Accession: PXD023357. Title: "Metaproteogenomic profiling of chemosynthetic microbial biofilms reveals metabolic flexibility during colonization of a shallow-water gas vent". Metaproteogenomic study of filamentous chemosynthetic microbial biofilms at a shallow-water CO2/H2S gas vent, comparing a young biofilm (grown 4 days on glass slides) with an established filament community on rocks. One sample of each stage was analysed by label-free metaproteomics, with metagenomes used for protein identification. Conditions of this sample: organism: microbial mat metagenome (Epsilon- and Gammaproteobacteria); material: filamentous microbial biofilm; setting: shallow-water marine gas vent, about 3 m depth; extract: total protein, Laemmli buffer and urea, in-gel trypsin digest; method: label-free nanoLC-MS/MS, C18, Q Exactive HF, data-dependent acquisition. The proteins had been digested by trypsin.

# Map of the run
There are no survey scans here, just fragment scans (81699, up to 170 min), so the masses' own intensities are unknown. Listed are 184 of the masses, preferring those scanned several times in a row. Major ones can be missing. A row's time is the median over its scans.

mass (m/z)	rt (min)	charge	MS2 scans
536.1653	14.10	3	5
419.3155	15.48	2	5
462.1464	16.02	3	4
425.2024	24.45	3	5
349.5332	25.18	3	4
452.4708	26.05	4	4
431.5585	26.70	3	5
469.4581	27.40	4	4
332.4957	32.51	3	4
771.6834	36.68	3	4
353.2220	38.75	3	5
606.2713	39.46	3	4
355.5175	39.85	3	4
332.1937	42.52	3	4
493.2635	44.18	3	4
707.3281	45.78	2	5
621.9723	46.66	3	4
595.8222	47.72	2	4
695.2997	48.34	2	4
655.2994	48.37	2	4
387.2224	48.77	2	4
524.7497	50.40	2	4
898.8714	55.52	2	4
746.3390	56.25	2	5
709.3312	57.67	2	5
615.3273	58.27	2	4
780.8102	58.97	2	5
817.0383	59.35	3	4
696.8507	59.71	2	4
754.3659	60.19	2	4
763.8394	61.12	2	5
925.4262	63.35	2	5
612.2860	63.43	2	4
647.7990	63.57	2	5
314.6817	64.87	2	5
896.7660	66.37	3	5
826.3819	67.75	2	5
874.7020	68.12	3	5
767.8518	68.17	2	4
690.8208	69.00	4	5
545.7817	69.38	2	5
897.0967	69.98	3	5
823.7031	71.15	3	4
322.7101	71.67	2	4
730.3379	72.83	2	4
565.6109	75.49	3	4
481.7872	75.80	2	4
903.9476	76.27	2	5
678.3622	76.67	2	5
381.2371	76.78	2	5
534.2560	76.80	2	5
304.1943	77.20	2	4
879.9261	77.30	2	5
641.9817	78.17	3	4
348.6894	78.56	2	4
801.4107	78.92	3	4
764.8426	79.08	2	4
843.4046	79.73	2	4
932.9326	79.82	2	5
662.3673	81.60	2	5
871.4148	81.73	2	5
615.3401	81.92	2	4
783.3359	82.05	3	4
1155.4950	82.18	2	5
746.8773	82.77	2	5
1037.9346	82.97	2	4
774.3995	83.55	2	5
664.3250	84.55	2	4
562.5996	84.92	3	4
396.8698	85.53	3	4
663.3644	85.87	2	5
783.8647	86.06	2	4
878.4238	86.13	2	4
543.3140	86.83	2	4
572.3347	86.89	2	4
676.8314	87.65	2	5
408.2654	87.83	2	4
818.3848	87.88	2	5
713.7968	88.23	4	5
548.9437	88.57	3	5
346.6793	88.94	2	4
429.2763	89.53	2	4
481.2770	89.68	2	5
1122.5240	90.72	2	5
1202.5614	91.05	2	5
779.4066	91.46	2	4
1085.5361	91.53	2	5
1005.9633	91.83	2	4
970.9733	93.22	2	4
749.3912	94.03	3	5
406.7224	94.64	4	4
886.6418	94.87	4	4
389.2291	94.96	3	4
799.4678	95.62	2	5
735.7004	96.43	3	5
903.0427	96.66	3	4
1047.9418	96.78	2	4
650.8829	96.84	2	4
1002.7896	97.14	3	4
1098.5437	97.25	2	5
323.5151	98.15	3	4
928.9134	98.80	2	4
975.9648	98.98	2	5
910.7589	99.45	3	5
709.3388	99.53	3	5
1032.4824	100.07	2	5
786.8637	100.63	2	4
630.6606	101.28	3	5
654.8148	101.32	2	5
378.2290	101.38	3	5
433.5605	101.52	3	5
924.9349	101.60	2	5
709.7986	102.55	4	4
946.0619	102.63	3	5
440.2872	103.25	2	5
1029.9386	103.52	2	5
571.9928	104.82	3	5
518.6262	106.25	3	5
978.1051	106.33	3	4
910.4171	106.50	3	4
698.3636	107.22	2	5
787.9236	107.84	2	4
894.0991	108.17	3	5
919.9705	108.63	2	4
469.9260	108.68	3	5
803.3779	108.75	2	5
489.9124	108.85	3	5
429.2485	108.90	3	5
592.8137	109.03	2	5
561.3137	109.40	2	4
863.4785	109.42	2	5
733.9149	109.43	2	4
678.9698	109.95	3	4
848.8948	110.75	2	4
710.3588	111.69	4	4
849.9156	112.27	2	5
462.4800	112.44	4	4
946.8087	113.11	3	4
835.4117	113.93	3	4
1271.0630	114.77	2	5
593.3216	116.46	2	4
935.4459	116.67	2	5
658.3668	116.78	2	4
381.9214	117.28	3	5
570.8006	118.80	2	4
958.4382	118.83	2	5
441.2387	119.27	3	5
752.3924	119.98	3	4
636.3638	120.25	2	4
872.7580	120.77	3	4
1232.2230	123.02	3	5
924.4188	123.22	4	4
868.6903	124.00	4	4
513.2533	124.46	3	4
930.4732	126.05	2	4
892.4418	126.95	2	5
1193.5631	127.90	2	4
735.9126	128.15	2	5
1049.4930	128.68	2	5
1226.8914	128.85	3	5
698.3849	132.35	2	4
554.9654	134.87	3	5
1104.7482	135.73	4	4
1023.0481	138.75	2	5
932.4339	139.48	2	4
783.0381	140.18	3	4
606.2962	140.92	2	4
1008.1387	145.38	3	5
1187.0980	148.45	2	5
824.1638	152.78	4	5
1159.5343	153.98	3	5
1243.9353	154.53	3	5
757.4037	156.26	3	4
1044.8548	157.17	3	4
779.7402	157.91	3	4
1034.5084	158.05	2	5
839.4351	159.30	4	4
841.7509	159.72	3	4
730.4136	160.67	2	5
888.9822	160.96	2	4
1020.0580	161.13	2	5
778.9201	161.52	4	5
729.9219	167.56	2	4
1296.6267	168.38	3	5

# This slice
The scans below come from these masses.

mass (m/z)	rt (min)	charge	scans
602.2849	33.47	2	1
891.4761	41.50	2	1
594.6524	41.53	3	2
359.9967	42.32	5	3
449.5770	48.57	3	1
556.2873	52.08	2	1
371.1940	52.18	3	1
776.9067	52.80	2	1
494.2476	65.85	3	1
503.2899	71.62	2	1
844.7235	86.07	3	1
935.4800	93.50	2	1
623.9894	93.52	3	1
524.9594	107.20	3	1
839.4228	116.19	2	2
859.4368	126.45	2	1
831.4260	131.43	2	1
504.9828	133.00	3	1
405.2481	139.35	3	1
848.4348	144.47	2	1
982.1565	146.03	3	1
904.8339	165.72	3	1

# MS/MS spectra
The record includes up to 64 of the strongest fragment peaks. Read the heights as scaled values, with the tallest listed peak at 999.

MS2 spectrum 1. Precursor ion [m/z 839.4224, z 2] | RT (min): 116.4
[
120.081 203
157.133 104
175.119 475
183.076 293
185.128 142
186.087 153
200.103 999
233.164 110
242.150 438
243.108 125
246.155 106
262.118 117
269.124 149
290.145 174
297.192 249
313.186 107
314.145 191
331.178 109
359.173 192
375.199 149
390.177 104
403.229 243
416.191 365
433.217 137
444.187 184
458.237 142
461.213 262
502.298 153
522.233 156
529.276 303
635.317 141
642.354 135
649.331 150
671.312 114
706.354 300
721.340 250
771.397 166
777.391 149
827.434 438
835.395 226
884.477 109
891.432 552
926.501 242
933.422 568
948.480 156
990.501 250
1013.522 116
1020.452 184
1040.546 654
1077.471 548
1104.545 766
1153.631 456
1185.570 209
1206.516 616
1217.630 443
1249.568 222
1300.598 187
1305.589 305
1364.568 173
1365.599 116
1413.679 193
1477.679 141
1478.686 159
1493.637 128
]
Matched peaks: 175.119 y1, 290.145 y2, 403.229 y3, 502.298 y4, 649.331 y5, 777.391 y6, 891.432 y7, 990.501 y8, 1104.545 y9, 1217.630 y10, 200.103 b3, 314.145 b4, 461.213 b5, 827.434 y7-CH4SO, 926.501 y8-CH4SO, 1040.546 y9-CH4SO, 1153.631 y10-CH4SO, 444.187 b5-NH3, 671.312 b7-NH3, 433.217 a5, 243.108 internal-GAN, 375.199 internal-NFL, 390.177 internal-GANF, 120.081 imm(F)
Interpretation: AGANFLNVNQM[+15.9949]VIDR
ID confidence: 99%

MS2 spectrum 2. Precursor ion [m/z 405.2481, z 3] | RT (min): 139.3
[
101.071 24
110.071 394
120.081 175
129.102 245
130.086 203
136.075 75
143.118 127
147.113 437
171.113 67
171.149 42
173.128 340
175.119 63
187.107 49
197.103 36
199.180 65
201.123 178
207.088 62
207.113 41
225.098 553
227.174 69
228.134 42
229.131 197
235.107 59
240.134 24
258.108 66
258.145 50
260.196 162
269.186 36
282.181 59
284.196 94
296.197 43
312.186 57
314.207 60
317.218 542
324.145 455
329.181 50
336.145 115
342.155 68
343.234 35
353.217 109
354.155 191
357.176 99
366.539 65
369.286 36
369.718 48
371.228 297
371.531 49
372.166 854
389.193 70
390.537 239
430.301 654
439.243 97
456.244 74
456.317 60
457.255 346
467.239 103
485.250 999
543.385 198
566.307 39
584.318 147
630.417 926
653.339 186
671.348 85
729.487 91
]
Matched peaks: 147.113 y1, 260.196 y2, 317.218 y3, 430.301 y4, 543.385 y5, 630.417 y6, 729.487 y7, 225.098 b2, 372.166 b3, 485.250 b4, 584.318 b5, 671.348 b6, 129.102 y1-H2O, 130.086 y1-NH3, 207.088 b2-H2O, 354.155 b3-H2O, 467.239 b4-H2O, 566.307 b5-H2O, 653.339 b6-H2O, 197.103 a2, 457.255 a4, 143.118 internal-LG-CO, 171.113 internal-LG, 173.128 internal-SL-CO, 187.107 internal-VS, 199.180 internal-LL-CO, 201.123 internal-SL, 207.113 internal-SF-CO, 227.174 internal-LL, 235.107 internal-SF, 284.196 internal-LLG, 296.197 internal-SLL-H2O, 314.207 internal-SLL, 371.228 internal-SLLG, 110.071 imm(H), 120.081 imm(F)
Interpretation: HSFIVSLLGIK
ID confidence: 99%

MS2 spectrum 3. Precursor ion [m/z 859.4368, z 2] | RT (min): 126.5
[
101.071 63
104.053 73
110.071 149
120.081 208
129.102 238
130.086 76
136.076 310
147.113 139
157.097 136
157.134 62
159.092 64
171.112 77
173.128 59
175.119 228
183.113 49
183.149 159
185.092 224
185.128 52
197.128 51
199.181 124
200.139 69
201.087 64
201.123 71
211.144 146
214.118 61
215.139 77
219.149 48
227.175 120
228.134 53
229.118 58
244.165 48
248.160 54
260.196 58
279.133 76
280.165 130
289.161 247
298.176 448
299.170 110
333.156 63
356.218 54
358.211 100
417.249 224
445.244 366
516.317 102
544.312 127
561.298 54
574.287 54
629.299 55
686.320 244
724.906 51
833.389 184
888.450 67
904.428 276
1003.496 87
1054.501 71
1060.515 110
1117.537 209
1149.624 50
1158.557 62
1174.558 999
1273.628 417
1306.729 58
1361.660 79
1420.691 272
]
Matched peaks: 175.119 y1, 289.161 y2, 629.299 y5, 686.320 y6, 833.389 y7, 904.428 y8, 1003.496 y9, 1060.515 y10, 1117.537 y11, 1174.558 y12, 1273.628 y13, 1420.691 y14, 185.092 b2, 298.176 b3, 445.244 b4, 544.312 b5, 280.165 b3-H2O, 157.097 a2, 417.249 a4, 516.317 a5, 171.112 internal-VA, 183.149 internal-PI-CO, 211.144 internal-PI, 214.118 internal-VGG, 228.134 internal-GVA, 358.211 internal-PIF, 101.071 imm(Q), 120.081 imm(F)
Interpretation: SPIFVGGGVAFGPQN[+0.9840]NR
ID confidence: 80%
Next best: SPIFVGGGVAFGPQ[+0.9840]NNR, probability 10%; SPIFVGGGVAFGPQNN[+0.9840]R, probability 5%
The peaks do not settle the modification site.

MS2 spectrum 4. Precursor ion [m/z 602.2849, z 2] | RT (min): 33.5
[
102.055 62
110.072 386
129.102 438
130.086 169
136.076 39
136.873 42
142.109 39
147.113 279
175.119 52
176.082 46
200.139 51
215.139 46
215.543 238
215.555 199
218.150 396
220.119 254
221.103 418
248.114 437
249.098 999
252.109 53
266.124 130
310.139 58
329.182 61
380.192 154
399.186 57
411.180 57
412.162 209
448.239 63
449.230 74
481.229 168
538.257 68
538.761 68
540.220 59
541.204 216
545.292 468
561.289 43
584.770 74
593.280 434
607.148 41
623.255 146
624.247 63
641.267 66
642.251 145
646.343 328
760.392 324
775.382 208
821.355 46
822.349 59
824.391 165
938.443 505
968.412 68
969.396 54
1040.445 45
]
Matched peaks: 147.113 y1, 218.150 y2, 448.239 y4, 545.292 y5, 646.343 y6, 775.382 y7, 938.443 y8, 538.257 y9^2, 266.124 b2, 129.102 y1-H2O, 130.086 y1-NH3, 200.139 y2-H2O, 329.182 y3-H2O, 248.114 b2-H2O, 249.098 b2-NH3, 411.180 b3-H2O, 412.162 b3-NH3, 540.220 b4-H2O, 541.204 b4-NH3, 641.267 b5-H2O, 642.251 b5-NH3, 968.412 b8-H2O, 969.396 b8-NH3, 593.280 p-H2O^2, 399.186 internal-PTEA, 102.055 imm(E), 110.072 imm(H), 136.076 imm(Y), 538.761 y9^2 13C
Interpretation: QHYETPTEAK
ID confidence: 99%

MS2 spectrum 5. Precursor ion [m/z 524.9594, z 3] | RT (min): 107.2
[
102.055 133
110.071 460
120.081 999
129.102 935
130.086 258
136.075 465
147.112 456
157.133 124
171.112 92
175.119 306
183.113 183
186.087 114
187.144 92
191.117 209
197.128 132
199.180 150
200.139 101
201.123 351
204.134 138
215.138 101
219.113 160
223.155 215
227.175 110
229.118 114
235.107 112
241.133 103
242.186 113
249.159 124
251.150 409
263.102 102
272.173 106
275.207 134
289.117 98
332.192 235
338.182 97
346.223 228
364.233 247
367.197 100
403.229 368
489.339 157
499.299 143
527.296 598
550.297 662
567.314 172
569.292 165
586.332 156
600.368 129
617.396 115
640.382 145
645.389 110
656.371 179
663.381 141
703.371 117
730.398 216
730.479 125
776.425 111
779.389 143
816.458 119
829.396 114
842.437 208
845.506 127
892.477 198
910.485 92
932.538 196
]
Matched peaks: 147.112 y1, 332.192 y3, 403.229 y4, 550.297 y5, 663.381 y6, 229.118 b2, 910.485 b8, 129.102 y1-H2O, 130.086 y1-NH3, 567.314 b5-H2O, 779.389 b7-H2O, 892.477 b8-H2O, 102.055 a1, 201.123 a2, 120.081 imm(F)
Interpretation: EVIKDPDLIFAGQK
ID confidence: 90%

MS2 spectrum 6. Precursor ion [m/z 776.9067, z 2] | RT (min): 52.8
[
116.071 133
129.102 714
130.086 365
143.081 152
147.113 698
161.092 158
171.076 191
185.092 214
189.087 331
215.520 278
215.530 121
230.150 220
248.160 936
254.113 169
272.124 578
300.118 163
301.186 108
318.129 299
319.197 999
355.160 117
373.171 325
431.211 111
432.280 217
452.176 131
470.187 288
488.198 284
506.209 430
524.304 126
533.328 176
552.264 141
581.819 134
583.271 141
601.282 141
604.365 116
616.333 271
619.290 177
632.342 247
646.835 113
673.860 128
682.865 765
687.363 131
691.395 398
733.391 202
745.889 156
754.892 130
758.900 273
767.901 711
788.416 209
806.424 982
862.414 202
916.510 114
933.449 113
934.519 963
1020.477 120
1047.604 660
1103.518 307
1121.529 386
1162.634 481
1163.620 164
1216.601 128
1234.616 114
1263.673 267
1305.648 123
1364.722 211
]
Matched peaks: 147.113 y1, 248.160 y2, 319.197 y3, 432.280 y4, 533.328 y5, 604.365 y6, 691.395 y7, 806.424 y8, 934.519 y9, 1047.604 y10, 524.304 y10^2, 1162.634 y11, 581.819 y11^2, 1263.673 y12, 632.342 y12^2, 1364.722 y13, 682.865 y13^2, 733.391 y14^2, 189.087 b2, 506.209 b5, 619.290 b6, 862.414 b8, 1020.477 b10, 1121.529 b11, 1234.616 b12, 1305.648 b13, 129.102 y1-H2O, 130.086 y1-NH3, 230.150 y2-H2O, 301.186 y3-H2O, 788.416 y8-H2O, 916.510 y9-H2O, 673.860 y13-H2O^2, 171.076 b2-H2O, 272.124 b3-H2O, 373.171 b4-H2O, 488.198 b5-H2O, 601.282 b6-H2O, 1103.518 b11-H2O, 552.264 b11-H2O^2, 1216.601 b12-H2O, 161.092 a2, 767.901 p-H2O^2, 300.118 internal-TTD-H2O, 318.129 internal-TTD, 431.211 internal-TTDL
Interpretation: STTTDLKDSATIATK
ID confidence: 99%

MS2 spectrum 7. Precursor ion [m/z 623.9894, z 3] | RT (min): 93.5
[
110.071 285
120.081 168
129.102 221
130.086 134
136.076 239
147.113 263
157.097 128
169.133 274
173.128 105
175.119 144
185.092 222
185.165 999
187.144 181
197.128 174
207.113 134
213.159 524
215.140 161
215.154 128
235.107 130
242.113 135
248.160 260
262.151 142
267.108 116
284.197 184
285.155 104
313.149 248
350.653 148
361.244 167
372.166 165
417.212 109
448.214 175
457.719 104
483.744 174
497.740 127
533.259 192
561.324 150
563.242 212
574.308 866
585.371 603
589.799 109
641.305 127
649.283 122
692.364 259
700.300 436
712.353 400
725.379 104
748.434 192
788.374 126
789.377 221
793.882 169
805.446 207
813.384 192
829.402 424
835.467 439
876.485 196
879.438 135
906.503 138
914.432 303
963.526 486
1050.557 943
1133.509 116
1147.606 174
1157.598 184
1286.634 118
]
Matched peaks: 147.113 y1, 248.160 y2, 361.244 y3, 561.324 y5, 692.364 y6, 805.446 y7, 876.485 y8, 1157.598 y11, 1286.634 y12, 712.353 y13^2, 793.882 y14^2, 829.402 y15^2, 213.159 b2, 284.197 b3, 497.740 b9^2, 533.259 b10^2, 589.799 b11^2, 129.102 y1-H2O, 130.086 y1-NH3, 185.165 a2, 372.166 internal-AYH, 110.071 imm(H), 136.076 imm(Y)
Interpretation: IVAYHESGHALMAELTK
ID confidence: 99%

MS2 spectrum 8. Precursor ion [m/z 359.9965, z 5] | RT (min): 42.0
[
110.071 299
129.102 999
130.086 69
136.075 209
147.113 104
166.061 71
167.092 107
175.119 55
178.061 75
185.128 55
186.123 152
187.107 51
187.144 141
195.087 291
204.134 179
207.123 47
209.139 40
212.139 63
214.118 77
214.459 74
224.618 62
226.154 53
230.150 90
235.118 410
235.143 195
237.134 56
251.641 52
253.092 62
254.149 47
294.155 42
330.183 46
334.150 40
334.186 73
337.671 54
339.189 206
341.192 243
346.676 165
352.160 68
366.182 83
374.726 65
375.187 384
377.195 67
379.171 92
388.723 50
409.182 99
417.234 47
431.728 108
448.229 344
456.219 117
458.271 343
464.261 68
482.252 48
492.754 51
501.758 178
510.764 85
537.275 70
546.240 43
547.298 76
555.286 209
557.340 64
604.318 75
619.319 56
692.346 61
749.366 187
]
Matched peaks: 147.113 y1, 204.134 y2, 341.192 y3, 456.219 y4, 555.286 y5, 692.346 y6, 346.676 y6^2, 749.366 y7, 375.187 y7^2, 431.728 y8^2, 482.252 y9^2, 510.764 y10^2, 230.150 b2, 464.261 b4, 339.189 b6^2, 388.723 b7^2, 417.234 b8^2, 129.102 y1-H2O, 130.086 y1-NH3, 186.123 y2-H2O, 187.107 y2-NH3, 537.275 y5-H2O, 337.671 y6-H2O^2, 366.182 y7-H2O^2, 501.758 y10-H2O^2, 212.139 b2-H2O, 330.183 b6-H2O^2, 294.155 internal-GHV, 334.186 internal-PHV, 352.160 internal-HVD, 409.182 internal-GHVD, 448.229 internal-PHVN, 547.298 internal-PHVNV, 604.318 internal-PHVNVG, 110.071 imm(H)
Interpretation: TKPHVNVGTIGHVDHGK
ID confidence: 80%
Next best: SK[+14.0157]PHVNVGTIGHVDHGK, probability 5%
Different peptides fit this precursor.

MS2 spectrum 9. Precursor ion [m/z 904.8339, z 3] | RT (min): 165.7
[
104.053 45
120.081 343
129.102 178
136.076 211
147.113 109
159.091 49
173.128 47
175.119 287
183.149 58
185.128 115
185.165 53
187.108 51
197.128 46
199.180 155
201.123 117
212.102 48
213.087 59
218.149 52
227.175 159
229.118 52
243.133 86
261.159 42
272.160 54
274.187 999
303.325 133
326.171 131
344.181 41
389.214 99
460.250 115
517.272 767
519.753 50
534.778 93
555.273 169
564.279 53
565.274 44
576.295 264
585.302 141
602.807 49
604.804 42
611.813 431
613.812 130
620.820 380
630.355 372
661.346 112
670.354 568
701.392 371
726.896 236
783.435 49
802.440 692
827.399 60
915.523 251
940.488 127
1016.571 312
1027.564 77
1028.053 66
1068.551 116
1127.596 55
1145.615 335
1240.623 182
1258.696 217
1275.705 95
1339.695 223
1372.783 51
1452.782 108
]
Matched peaks: no ion series assigned
Interpretation: no reliable match

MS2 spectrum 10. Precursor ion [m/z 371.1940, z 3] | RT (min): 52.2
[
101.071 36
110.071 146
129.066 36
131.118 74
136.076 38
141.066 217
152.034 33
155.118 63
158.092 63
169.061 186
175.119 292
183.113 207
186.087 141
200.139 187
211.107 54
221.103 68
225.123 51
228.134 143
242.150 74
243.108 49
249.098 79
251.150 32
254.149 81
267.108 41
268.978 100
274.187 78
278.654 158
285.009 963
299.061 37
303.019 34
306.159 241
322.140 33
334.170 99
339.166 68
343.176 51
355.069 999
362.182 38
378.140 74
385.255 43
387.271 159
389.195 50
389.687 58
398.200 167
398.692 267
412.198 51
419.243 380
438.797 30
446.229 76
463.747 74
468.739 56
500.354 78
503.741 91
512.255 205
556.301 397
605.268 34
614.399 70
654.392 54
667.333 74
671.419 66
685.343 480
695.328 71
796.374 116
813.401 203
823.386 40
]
Matched peaks: 175.119 y1, 306.159 y2, 419.243 y3, 556.301 y4, 278.654 y4^2, 685.343 y5, 343.176 y5^2, 813.401 y6, 463.747 y7^2, 186.087 b2, 667.333 y5-H2O, 334.170 y5-H2O^2, 796.374 y6-NH3, 398.200 y6-H2O^2, 398.692 y6-NH3^2, 512.255 y8-NH3^2, 169.061 b2-NH3, 158.092 a2, 200.139 internal-NL-CO, 228.134 internal-NL, 242.150 internal-LQ, 249.098 internal-EH-H2O, 251.150 internal-HL, 267.108 internal-EH, 101.071 imm(Q), 110.071 imm(H)
Interpretation: ANLQEHLMR
ID confidence: 99%

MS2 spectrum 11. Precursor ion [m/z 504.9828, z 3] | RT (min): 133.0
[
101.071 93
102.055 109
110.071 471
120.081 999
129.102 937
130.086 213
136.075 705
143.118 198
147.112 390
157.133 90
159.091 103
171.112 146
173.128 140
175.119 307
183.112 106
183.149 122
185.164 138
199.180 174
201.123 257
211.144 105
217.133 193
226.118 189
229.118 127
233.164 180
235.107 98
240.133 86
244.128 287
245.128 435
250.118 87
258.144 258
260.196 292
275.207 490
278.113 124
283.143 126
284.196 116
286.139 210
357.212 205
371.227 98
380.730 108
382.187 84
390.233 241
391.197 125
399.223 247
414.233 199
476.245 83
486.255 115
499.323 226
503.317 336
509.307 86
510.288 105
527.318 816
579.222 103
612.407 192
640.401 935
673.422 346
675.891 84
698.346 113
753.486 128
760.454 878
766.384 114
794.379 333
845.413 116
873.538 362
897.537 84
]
Matched peaks: 147.112 y1, 275.207 y2, 390.233 y3, 503.317 y4, 673.422 y6, 760.454 y7, 380.730 y7^2, 873.538 y8, 244.128 b2, 414.233 b4, 527.318 b5, 640.401 b6, 753.486 b7, 897.537 b9, 129.102 y1-H2O, 130.086 y1-NH3, 226.118 b2-H2O, 283.143 b3-H2O, 509.307 b5-H2O, 510.288 b5-NH3, 499.323 a5, 612.407 a6, 240.133 internal-LSG-H2O, 258.144 internal-LSG, 284.196 internal-GIL, 286.139 internal-DGI, 357.212 internal-LDK, 371.227 internal-ILSG, 399.223 internal-DGIL
Interpretation: KDGILILSGILDKK
ID confidence: 99%

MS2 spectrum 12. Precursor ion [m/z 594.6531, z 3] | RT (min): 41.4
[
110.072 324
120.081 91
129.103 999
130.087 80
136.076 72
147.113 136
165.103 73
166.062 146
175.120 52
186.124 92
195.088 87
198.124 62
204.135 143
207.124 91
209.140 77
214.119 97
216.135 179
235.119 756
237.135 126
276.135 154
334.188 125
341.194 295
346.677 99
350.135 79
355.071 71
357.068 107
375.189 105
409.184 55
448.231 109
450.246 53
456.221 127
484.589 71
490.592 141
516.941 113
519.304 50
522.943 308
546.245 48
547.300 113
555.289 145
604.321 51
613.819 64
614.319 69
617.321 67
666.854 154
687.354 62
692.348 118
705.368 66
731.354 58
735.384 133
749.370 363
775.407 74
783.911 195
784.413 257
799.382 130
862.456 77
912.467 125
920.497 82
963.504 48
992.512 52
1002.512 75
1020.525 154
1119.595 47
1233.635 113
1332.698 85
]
Matched peaks: 147.113 y1, 204.135 y2, 341.194 y3, 456.221 y4, 555.289 y5, 692.348 y6, 346.677 y6^2, 749.370 y7, 375.189 y7^2, 862.456 y8, 963.504 y9, 1020.525 y10, 1119.595 y11, 1233.635 y12, 617.321 y12^2, 1332.698 y13, 666.854 y13^2, 735.384 y14^2, 490.592 y14^3, 783.911 y15^2, 522.943 y15^3, 216.135 b2, 450.246 b4, 920.497 b9, 129.103 y1-H2O, 130.087 y1-NH3, 186.124 y2-H2O, 731.354 y7-H2O, 1002.512 y10-H2O, 198.124 b2-H2O, 195.088 internal-GH, 207.124 internal-PH-CO, 209.140 internal-HV-CO, 214.119 internal-VN, 235.119 internal-PH, 237.135 internal-HV, 334.188 internal-PHV, 409.184 internal-GHVD, 448.231 internal-PHVN, 547.300 internal-PHVNV, 604.321 internal-PHVNVG, 110.072 imm(H), 784.413 y15^2 13C
Interpretation: SKPHVNVGTIGHVDHGK
ID confidence: 99%

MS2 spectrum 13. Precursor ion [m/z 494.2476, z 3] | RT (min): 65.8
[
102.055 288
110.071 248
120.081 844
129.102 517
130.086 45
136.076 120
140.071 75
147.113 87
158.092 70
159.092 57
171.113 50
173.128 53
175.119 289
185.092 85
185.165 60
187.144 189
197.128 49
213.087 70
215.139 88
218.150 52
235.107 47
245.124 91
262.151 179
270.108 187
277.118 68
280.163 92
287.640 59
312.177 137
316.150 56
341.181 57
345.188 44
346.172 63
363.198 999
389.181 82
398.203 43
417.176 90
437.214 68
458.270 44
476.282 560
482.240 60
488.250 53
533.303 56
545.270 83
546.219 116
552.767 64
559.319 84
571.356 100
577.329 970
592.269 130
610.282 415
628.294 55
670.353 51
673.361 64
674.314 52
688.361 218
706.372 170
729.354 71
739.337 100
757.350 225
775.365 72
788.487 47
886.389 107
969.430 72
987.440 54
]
Matched peaks: 175.119 y1, 262.151 y2, 363.198 y3, 476.282 y4, 577.329 y5, 706.372 y6, 628.294 b6, 775.365 b7, 158.092 y1-NH3, 245.124 y2-NH3, 345.188 y3-H2O, 346.172 y3-NH3, 458.270 y4-H2O, 559.319 y5-H2O, 280.163 y5-H2O^2, 688.361 y6-H2O, 552.767 y10-H2O^2, 213.087 b2-H2O, 341.181 b3-H2O, 610.282 b6-H2O, 757.350 b7-H2O, 886.389 b8-H2O, 987.440 b9-H2O, 102.055 a1, 187.144 internal-TL-CO, 197.128 internal-TL-H2O, 215.139 internal-TL, 270.108 internal-PGD, 277.118 internal-FE, 398.203 internal-KPGD, 417.176 internal-PGDF, 546.219 internal-PGDFE, 120.081 imm(F)
Interpretation: ETKPGDFETLTSR
ID confidence: 99%

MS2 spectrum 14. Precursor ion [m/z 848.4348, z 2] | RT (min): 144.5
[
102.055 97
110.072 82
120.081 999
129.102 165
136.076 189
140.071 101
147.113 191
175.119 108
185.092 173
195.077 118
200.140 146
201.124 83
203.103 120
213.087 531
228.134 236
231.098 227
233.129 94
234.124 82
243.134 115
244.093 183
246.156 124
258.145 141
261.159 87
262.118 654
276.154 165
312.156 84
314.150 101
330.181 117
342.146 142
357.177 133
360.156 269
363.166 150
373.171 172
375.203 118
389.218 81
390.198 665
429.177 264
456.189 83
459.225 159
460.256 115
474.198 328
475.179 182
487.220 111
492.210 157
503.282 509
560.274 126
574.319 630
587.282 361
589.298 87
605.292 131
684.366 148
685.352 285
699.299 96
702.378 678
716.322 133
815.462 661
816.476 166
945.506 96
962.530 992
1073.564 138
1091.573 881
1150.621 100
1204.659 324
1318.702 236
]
Matched peaks: 147.113 y1, 276.154 y2, 390.198 y3, 503.282 y4, 574.319 y5, 702.378 y6, 815.462 y7, 962.530 y8, 1091.573 y9, 1204.659 y10, 1318.702 y11, 231.098 b2, 492.210 b4, 605.292 b5, 129.102 y1-H2O, 258.145 y2-H2O, 373.171 y3-NH3, 684.366 y6-H2O, 685.352 y6-NH3, 945.506 y8-NH3, 1073.564 y9-H2O, 213.087 b2-H2O, 360.156 b3-H2O, 474.198 b4-H2O, 475.179 b4-NH3, 587.282 b5-H2O, 716.322 b6-H2O, 102.055 a1, 203.103 a2, 200.140 internal-NL-CO, 228.134 internal-NL, 234.124 internal-FN-CO, 243.134 internal-LE, 244.093 internal-NE, 261.159 internal-FI, 262.118 internal-FN, 357.177 internal-NLE, 363.166 internal-TFN, 375.203 internal-FNL, 389.218 internal-FIQ, 460.256 internal-FIQA, 120.081 imm(F)
Interpretation: ETFNLEFIQALNEK
ID confidence: 99%

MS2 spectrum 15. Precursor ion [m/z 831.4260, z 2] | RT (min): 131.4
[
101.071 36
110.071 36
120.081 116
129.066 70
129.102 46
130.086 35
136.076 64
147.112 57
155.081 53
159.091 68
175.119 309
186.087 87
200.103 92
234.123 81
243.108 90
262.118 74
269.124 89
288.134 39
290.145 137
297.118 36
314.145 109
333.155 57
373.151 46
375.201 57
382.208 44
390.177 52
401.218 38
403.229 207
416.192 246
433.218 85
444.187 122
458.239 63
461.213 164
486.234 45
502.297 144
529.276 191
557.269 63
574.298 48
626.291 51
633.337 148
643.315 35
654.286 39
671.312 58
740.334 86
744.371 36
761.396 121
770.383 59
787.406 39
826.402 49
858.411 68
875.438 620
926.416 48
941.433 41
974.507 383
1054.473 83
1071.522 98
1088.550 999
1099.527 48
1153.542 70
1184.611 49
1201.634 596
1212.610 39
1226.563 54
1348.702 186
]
Against scan 1, the neutral mass is about 15.99 Da lighter. Recurring here: scan 1's b3, b4, b5, y1, y2, y3 and y4. Moved by the same mass: scan 1's y5 to 633.337, y6 to 761.396, y7 to 875.438, y8 to 974.507, y9 to 1088.550.
Matched peaks: 175.119 y1, 290.145 y2, 403.229 y3, 502.297 y4, 633.337 y5, 761.396 y6, 875.438 y7, 974.507 y8, 1088.550 y9, 1201.634 y10, 1348.702 y11, 129.066 b2, 200.103 b3, 314.145 b4, 461.213 b5, 574.298 b6, 787.406 b8, 744.371 y6-NH3, 858.411 y7-NH3, 1071.522 y9-NH3, 1184.611 y10-NH3, 297.118 b4-NH3, 444.187 b5-NH3, 557.269 b6-NH3, 671.312 b7-NH3, 770.383 b8-NH3, 101.071 a2, 433.218 a5, 186.087 internal-AN, 234.123 internal-NF-CO, 243.108 internal-NQ, 262.118 internal-NF, 333.155 internal-ANF, 375.201 internal-NFL, 390.177 internal-GANF, 120.081 imm(F)
Interpretation: AGANFLNVNQMVIDR
ID confidence: 99%

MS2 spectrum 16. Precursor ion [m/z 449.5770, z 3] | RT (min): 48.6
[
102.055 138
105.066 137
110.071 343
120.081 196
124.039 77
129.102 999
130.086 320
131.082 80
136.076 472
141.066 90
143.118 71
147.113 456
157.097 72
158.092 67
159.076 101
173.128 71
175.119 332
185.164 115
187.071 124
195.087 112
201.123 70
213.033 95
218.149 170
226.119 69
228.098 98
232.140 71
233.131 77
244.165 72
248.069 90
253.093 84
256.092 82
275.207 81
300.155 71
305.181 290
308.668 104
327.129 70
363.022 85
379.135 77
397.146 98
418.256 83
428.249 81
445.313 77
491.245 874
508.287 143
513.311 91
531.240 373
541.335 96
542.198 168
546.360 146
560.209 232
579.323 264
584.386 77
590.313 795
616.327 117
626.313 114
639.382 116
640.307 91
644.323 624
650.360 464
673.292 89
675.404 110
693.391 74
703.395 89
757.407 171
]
Matched peaks: 147.113 y1, 218.149 y2, 305.181 y3, 491.245 y5, 590.313 y6, 703.395 y7, 531.240 b5, 644.323 b6, 757.407 b7, 129.102 y1-H2O, 130.086 y1-NH3, 201.123 y2-NH3, 626.313 b6-H2O, 616.327 a6, 300.155 internal-GEI, 428.249 internal-KGEI, 102.055 imm(E)
Interpretation: TDKGEILVGESAK
ID confidence: 99%

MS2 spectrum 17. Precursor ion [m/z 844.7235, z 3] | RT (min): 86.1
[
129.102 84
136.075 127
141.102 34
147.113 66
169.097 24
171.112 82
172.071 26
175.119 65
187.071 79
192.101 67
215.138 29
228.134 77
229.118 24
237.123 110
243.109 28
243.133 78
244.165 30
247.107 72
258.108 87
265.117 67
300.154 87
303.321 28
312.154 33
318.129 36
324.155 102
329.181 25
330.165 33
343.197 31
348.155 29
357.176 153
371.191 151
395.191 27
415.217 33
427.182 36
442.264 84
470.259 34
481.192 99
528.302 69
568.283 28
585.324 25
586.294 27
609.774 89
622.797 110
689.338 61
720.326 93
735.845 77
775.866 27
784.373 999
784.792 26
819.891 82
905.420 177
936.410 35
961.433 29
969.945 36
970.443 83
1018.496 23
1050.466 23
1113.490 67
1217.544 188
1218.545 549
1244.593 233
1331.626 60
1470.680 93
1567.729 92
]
Matched peaks: 147.113 y1, 689.338 y5, 905.420 y7, 1018.496 y8, 1244.593 y10, 622.797 y10^2, 1470.680 y12, 735.845 y12^2, 1567.729 y13, 784.373 y13^2, 819.891 y14^2, 969.945 y17^2, 265.117 b2, 481.192 b4, 129.102 y1-H2O, 775.866 y13-NH3^2, 961.433 y17-NH3^2, 247.107 b2-H2O, 348.155 b3-H2O, 237.123 a2, 141.102 internal-AP-CO, 169.097 internal-AP, 172.071 internal-GN, 187.071 internal-EG, 215.138 internal-LT, 229.118 internal-DL, 243.109 internal-GNA, 243.133 internal-LE, 300.154 internal-LEG, 312.154 internal-TDL-H2O, 318.129 internal-TTD, 324.155 internal-PPE, 330.165 internal-TDL, 395.191 internal-APPE, 136.075 imm(Y), 970.443 y17^2 13C
Interpretation: YTTDLEGNAPPEPELTDRPC[+57.0215]EK
ID confidence: 99%

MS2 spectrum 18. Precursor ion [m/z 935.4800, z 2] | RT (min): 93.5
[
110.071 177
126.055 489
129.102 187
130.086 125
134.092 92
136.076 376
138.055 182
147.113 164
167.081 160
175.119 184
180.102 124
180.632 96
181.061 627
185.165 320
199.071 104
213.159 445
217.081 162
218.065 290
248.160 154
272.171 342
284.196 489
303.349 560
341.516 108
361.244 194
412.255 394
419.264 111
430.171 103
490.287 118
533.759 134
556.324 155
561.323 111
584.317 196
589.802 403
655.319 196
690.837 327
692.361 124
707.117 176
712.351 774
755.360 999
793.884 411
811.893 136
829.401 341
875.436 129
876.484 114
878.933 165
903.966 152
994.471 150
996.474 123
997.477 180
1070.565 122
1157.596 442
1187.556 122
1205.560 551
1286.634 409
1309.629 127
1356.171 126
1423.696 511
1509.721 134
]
The same neutral mass as scan 7, in a different charge state and at about the same time. Recurring here: scan 7's y5, y6, y8, y11, y12, y13^2, y14^2 and y15^2.
Matched peaks: 147.113 y1, 248.160 y2, 361.244 y3, 490.287 y4, 561.323 y5, 692.361 y6, 876.484 y8, 1070.565 y10, 1157.596 y11, 1286.634 y12, 1423.696 y13, 712.351 y13^2, 793.884 y14^2, 829.401 y15^2, 878.933 y16^2, 213.159 b2, 284.196 b3, 584.317 b5, 994.471 b9, 589.802 b11^2, 1309.629 b12, 655.319 b12^2, 690.837 b13^2, 1509.721 b14, 755.360 b14^2, 811.893 b15^2, 129.102 y1-H2O, 130.086 y1-NH3, 185.165 a2, 556.324 a5, 199.071 internal-ES-H2O, 217.081 internal-ES, 430.171 internal-YHE, 110.071 imm(H), 136.076 imm(Y)
Interpretation: IVAYHESGHALMAELTK
ID confidence: 99%

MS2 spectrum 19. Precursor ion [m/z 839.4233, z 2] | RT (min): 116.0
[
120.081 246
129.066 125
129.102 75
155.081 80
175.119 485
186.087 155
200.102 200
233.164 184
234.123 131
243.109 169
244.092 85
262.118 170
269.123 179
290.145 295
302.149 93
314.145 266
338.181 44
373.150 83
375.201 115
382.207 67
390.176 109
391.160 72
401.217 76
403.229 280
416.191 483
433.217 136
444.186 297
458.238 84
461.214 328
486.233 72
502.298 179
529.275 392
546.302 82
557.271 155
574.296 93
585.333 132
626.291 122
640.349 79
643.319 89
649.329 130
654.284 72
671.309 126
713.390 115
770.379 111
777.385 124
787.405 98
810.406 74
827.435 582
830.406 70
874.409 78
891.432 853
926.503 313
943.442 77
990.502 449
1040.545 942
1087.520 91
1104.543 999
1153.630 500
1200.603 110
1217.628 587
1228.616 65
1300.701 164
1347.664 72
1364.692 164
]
Same precursor as scan 1 and at about the same time. Recurring here: that scan's y3, y4, y5, y6, y7, y8, y9 and y10.
Matched peaks: 175.119 y1, 290.145 y2, 403.229 y3, 502.298 y4, 649.329 y5, 777.385 y6, 891.432 y7, 990.502 y8, 1104.543 y9, 1217.628 y10, 1364.692 y11, 129.066 b2, 200.102 b3, 314.145 b4, 461.214 b5, 574.296 b6, 787.405 b8, 585.333 y5-CH4SO, 713.390 y6-CH4SO, 827.435 y7-CH4SO, 874.409 y7-NH3, 926.503 y8-CH4SO, 1040.545 y9-CH4SO, 1087.520 y9-NH3, 1153.630 y10-CH4SO, 1200.603 y10-NH3, 1300.701 y11-CH4SO, 1347.664 y11-NH3, 444.186 b5-NH3, 557.271 b6-NH3, 671.309 b7-NH3, 770.379 b8-NH3, 433.217 a5, 546.302 a6, 186.087 internal-AN, 234.123 internal-NF-CO, 243.109 internal-NQ, 262.118 internal-NF, 375.201 internal-NFL, 390.176 internal-GANF, 120.081 imm(F)
Interpretation: AGANFLNVNQM[+15.9949]VIDR
ID confidence: 99%

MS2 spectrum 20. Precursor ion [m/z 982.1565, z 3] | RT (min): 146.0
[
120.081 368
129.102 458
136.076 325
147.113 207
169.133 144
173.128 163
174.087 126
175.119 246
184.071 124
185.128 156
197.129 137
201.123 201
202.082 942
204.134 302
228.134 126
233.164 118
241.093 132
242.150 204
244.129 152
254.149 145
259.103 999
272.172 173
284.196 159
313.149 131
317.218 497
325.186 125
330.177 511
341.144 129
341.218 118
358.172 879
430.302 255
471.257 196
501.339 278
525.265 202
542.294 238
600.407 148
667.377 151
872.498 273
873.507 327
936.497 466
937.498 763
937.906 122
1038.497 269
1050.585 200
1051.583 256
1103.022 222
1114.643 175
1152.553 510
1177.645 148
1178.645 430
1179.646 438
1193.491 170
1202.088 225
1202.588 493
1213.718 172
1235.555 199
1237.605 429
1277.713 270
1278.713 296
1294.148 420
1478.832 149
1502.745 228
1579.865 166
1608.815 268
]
Matched peaks: 147.113 y1, 204.134 y2, 317.218 y3, 430.302 y4, 501.339 y5, 600.407 y6, 1608.815 y15, 1038.497 y20^2, 1103.022 y21^2, 1152.553 y22^2, 1202.088 y23^2, 1237.605 y24^2, 1294.148 y25^2, 202.082 b2, 259.103 b3, 358.172 b4, 471.257 b5, 542.294 b6, 129.102 y1-H2O, 184.071 b2-H2O, 241.093 b3-H2O, 341.144 b4-NH3, 525.265 b6-NH3, 174.087 a2, 330.177 a4, 185.128 internal-IA, 228.134 internal-GGI, 244.129 internal-SGV, 284.196 internal-VIA, 341.218 internal-GVIA, 136.076 imm(Y), 1202.588 y23^2 13C
Interpretation: NSGVIAVVEGTGDHPC[+57.0215]EYMTGGIVAILGK
ID confidence: 99%

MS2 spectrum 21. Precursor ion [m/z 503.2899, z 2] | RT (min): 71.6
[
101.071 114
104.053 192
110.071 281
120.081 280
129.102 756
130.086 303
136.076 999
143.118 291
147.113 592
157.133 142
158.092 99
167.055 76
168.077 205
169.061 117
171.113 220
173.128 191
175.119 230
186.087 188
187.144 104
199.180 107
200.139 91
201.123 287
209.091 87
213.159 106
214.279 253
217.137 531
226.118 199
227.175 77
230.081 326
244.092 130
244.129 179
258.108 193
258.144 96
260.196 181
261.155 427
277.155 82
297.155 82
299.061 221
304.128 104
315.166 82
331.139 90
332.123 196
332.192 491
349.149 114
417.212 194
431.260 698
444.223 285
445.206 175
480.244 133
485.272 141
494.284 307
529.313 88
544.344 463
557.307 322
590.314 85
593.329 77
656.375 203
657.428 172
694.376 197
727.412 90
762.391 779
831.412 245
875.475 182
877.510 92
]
Matched peaks: 147.113 y1, 261.155 y2, 332.192 y3, 431.260 y4, 544.344 y5, 657.428 y6, 877.510 y8, 186.087 b2, 349.149 b3, 129.102 y1-H2O, 130.086 y1-NH3, 244.129 y2-NH3, 315.166 y3-NH3, 168.077 b2-H2O, 169.061 b2-NH3, 331.139 b3-H2O, 332.123 b3-NH3, 444.223 b4-H2O, 445.206 b4-NH3, 557.307 b5-H2O, 656.375 b6-H2O, 727.412 b7-H2O, 101.071 a1, 158.092 a2, 494.284 p-H2O^2, 143.118 internal-VA-CO, 171.113 internal-VA, 199.180 internal-LI-CO, 213.159 internal-IV, 227.175 internal-LI, 277.155 internal-YL, 136.076 imm(Y)
Interpretation: QGYLIVANK
ID confidence: 99%

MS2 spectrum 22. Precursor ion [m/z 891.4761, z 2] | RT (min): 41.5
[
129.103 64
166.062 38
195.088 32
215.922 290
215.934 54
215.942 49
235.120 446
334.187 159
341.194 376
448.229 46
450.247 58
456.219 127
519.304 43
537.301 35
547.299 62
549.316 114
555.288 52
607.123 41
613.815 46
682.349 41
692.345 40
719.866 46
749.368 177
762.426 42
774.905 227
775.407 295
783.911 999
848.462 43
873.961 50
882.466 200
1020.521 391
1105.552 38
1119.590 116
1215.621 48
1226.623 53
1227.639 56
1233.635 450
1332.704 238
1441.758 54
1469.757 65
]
Same neutral mass as scan 12, in a different charge state and at about the same time. Recurring here: scan 12's y5, y6, y7, y10, y11, y12, y13 and y15^2.
Matched peaks: 341.194 y3, 456.219 y4, 555.288 y5, 692.345 y6, 749.368 y7, 1020.521 y10, 1119.590 y11, 1233.635 y12, 1332.704 y13, 1469.757 y14, 783.911 y15^2, 450.247 b4, 549.316 b5, 762.426 b7, 1441.758 b14, 129.103 y1-H2O, 1215.621 y12-H2O, 774.905 y15-H2O^2, 882.466 p-H2O^2, 195.088 internal-GH, 235.120 internal-PH, 334.187 internal-PHV, 448.229 internal-PHVN, 547.299 internal-PHVNV, 775.407 y15-H2O^2 13C
Interpretation: SKPHVNVGTIGHVDHGK
ID confidence: 99%

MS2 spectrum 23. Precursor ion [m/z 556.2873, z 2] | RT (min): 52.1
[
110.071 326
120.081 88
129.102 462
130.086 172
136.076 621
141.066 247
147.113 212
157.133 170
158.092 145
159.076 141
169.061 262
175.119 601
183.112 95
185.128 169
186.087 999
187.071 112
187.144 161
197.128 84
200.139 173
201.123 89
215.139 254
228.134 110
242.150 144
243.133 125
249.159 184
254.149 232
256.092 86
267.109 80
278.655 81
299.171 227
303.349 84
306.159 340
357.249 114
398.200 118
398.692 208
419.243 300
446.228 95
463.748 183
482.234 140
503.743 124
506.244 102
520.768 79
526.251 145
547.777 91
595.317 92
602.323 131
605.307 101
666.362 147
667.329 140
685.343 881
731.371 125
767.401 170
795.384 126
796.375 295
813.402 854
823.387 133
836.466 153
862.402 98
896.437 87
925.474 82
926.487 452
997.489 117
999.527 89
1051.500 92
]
The same neutral mass as scan 10, at another charge and at about the same time. Shared peaks include scan 10's b2, y1, y2, y3, y4^2, y5, y6 and y7^2.
Matched peaks: 175.119 y1, 306.159 y2, 419.243 y3, 278.655 y4^2, 685.343 y5, 813.402 y6, 926.487 y7, 463.748 y7^2, 520.768 y8^2, 186.087 b2, 299.171 b3, 667.329 y5-H2O, 796.375 y6-NH3, 398.200 y6-H2O^2, 398.692 y6-NH3^2, 169.061 b2-NH3, 158.092 a2, 547.777 p-NH3^2, 200.139 internal-NL-CO, 228.134 internal-NL, 242.150 internal-LQ, 267.109 internal-EH, 110.071 imm(H)
Interpretation: ANLQEHLMR
ID confidence: 99%

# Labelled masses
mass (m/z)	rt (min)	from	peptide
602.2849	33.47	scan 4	QHYETPTEAK
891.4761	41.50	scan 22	SKPHVNVGTIGHVDHGK
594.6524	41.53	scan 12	SKPHVNVGTIGHVDHGK
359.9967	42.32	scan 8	TKPHVNVGTIGHVDHGK (uncertain)
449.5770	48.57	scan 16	TDKGEILVGESAK
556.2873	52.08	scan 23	ANLQEHLMR
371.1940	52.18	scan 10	ANLQEHLMR
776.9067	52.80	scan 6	STTTDLKDSATIATK
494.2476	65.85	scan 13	ETKPGDFETLTSR
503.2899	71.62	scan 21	QGYLIVANK
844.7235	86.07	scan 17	YTTDLEGNAPPEPELTDRPC[+57.0215]EK
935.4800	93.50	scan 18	IVAYHESGHALMAELTK
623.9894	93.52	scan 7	IVAYHESGHALMAELTK
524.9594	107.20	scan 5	EVIKDPDLIFAGQK
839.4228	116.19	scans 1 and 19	AGANFLNVNQM[+15.9949]VIDR
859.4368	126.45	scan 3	SPIFVGGGVAFGPQN[+0.9840]NR (site uncertain)
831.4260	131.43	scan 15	AGANFLNVNQMVIDR
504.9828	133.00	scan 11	KDGILILSGILDKK
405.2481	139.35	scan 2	HSFIVSLLGIK
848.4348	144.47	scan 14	ETFNLEFIQALNEK
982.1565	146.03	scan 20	NSGVIAVVEGTGDHPC[+57.0215]EYMTGGIVAILGK
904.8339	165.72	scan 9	unassigned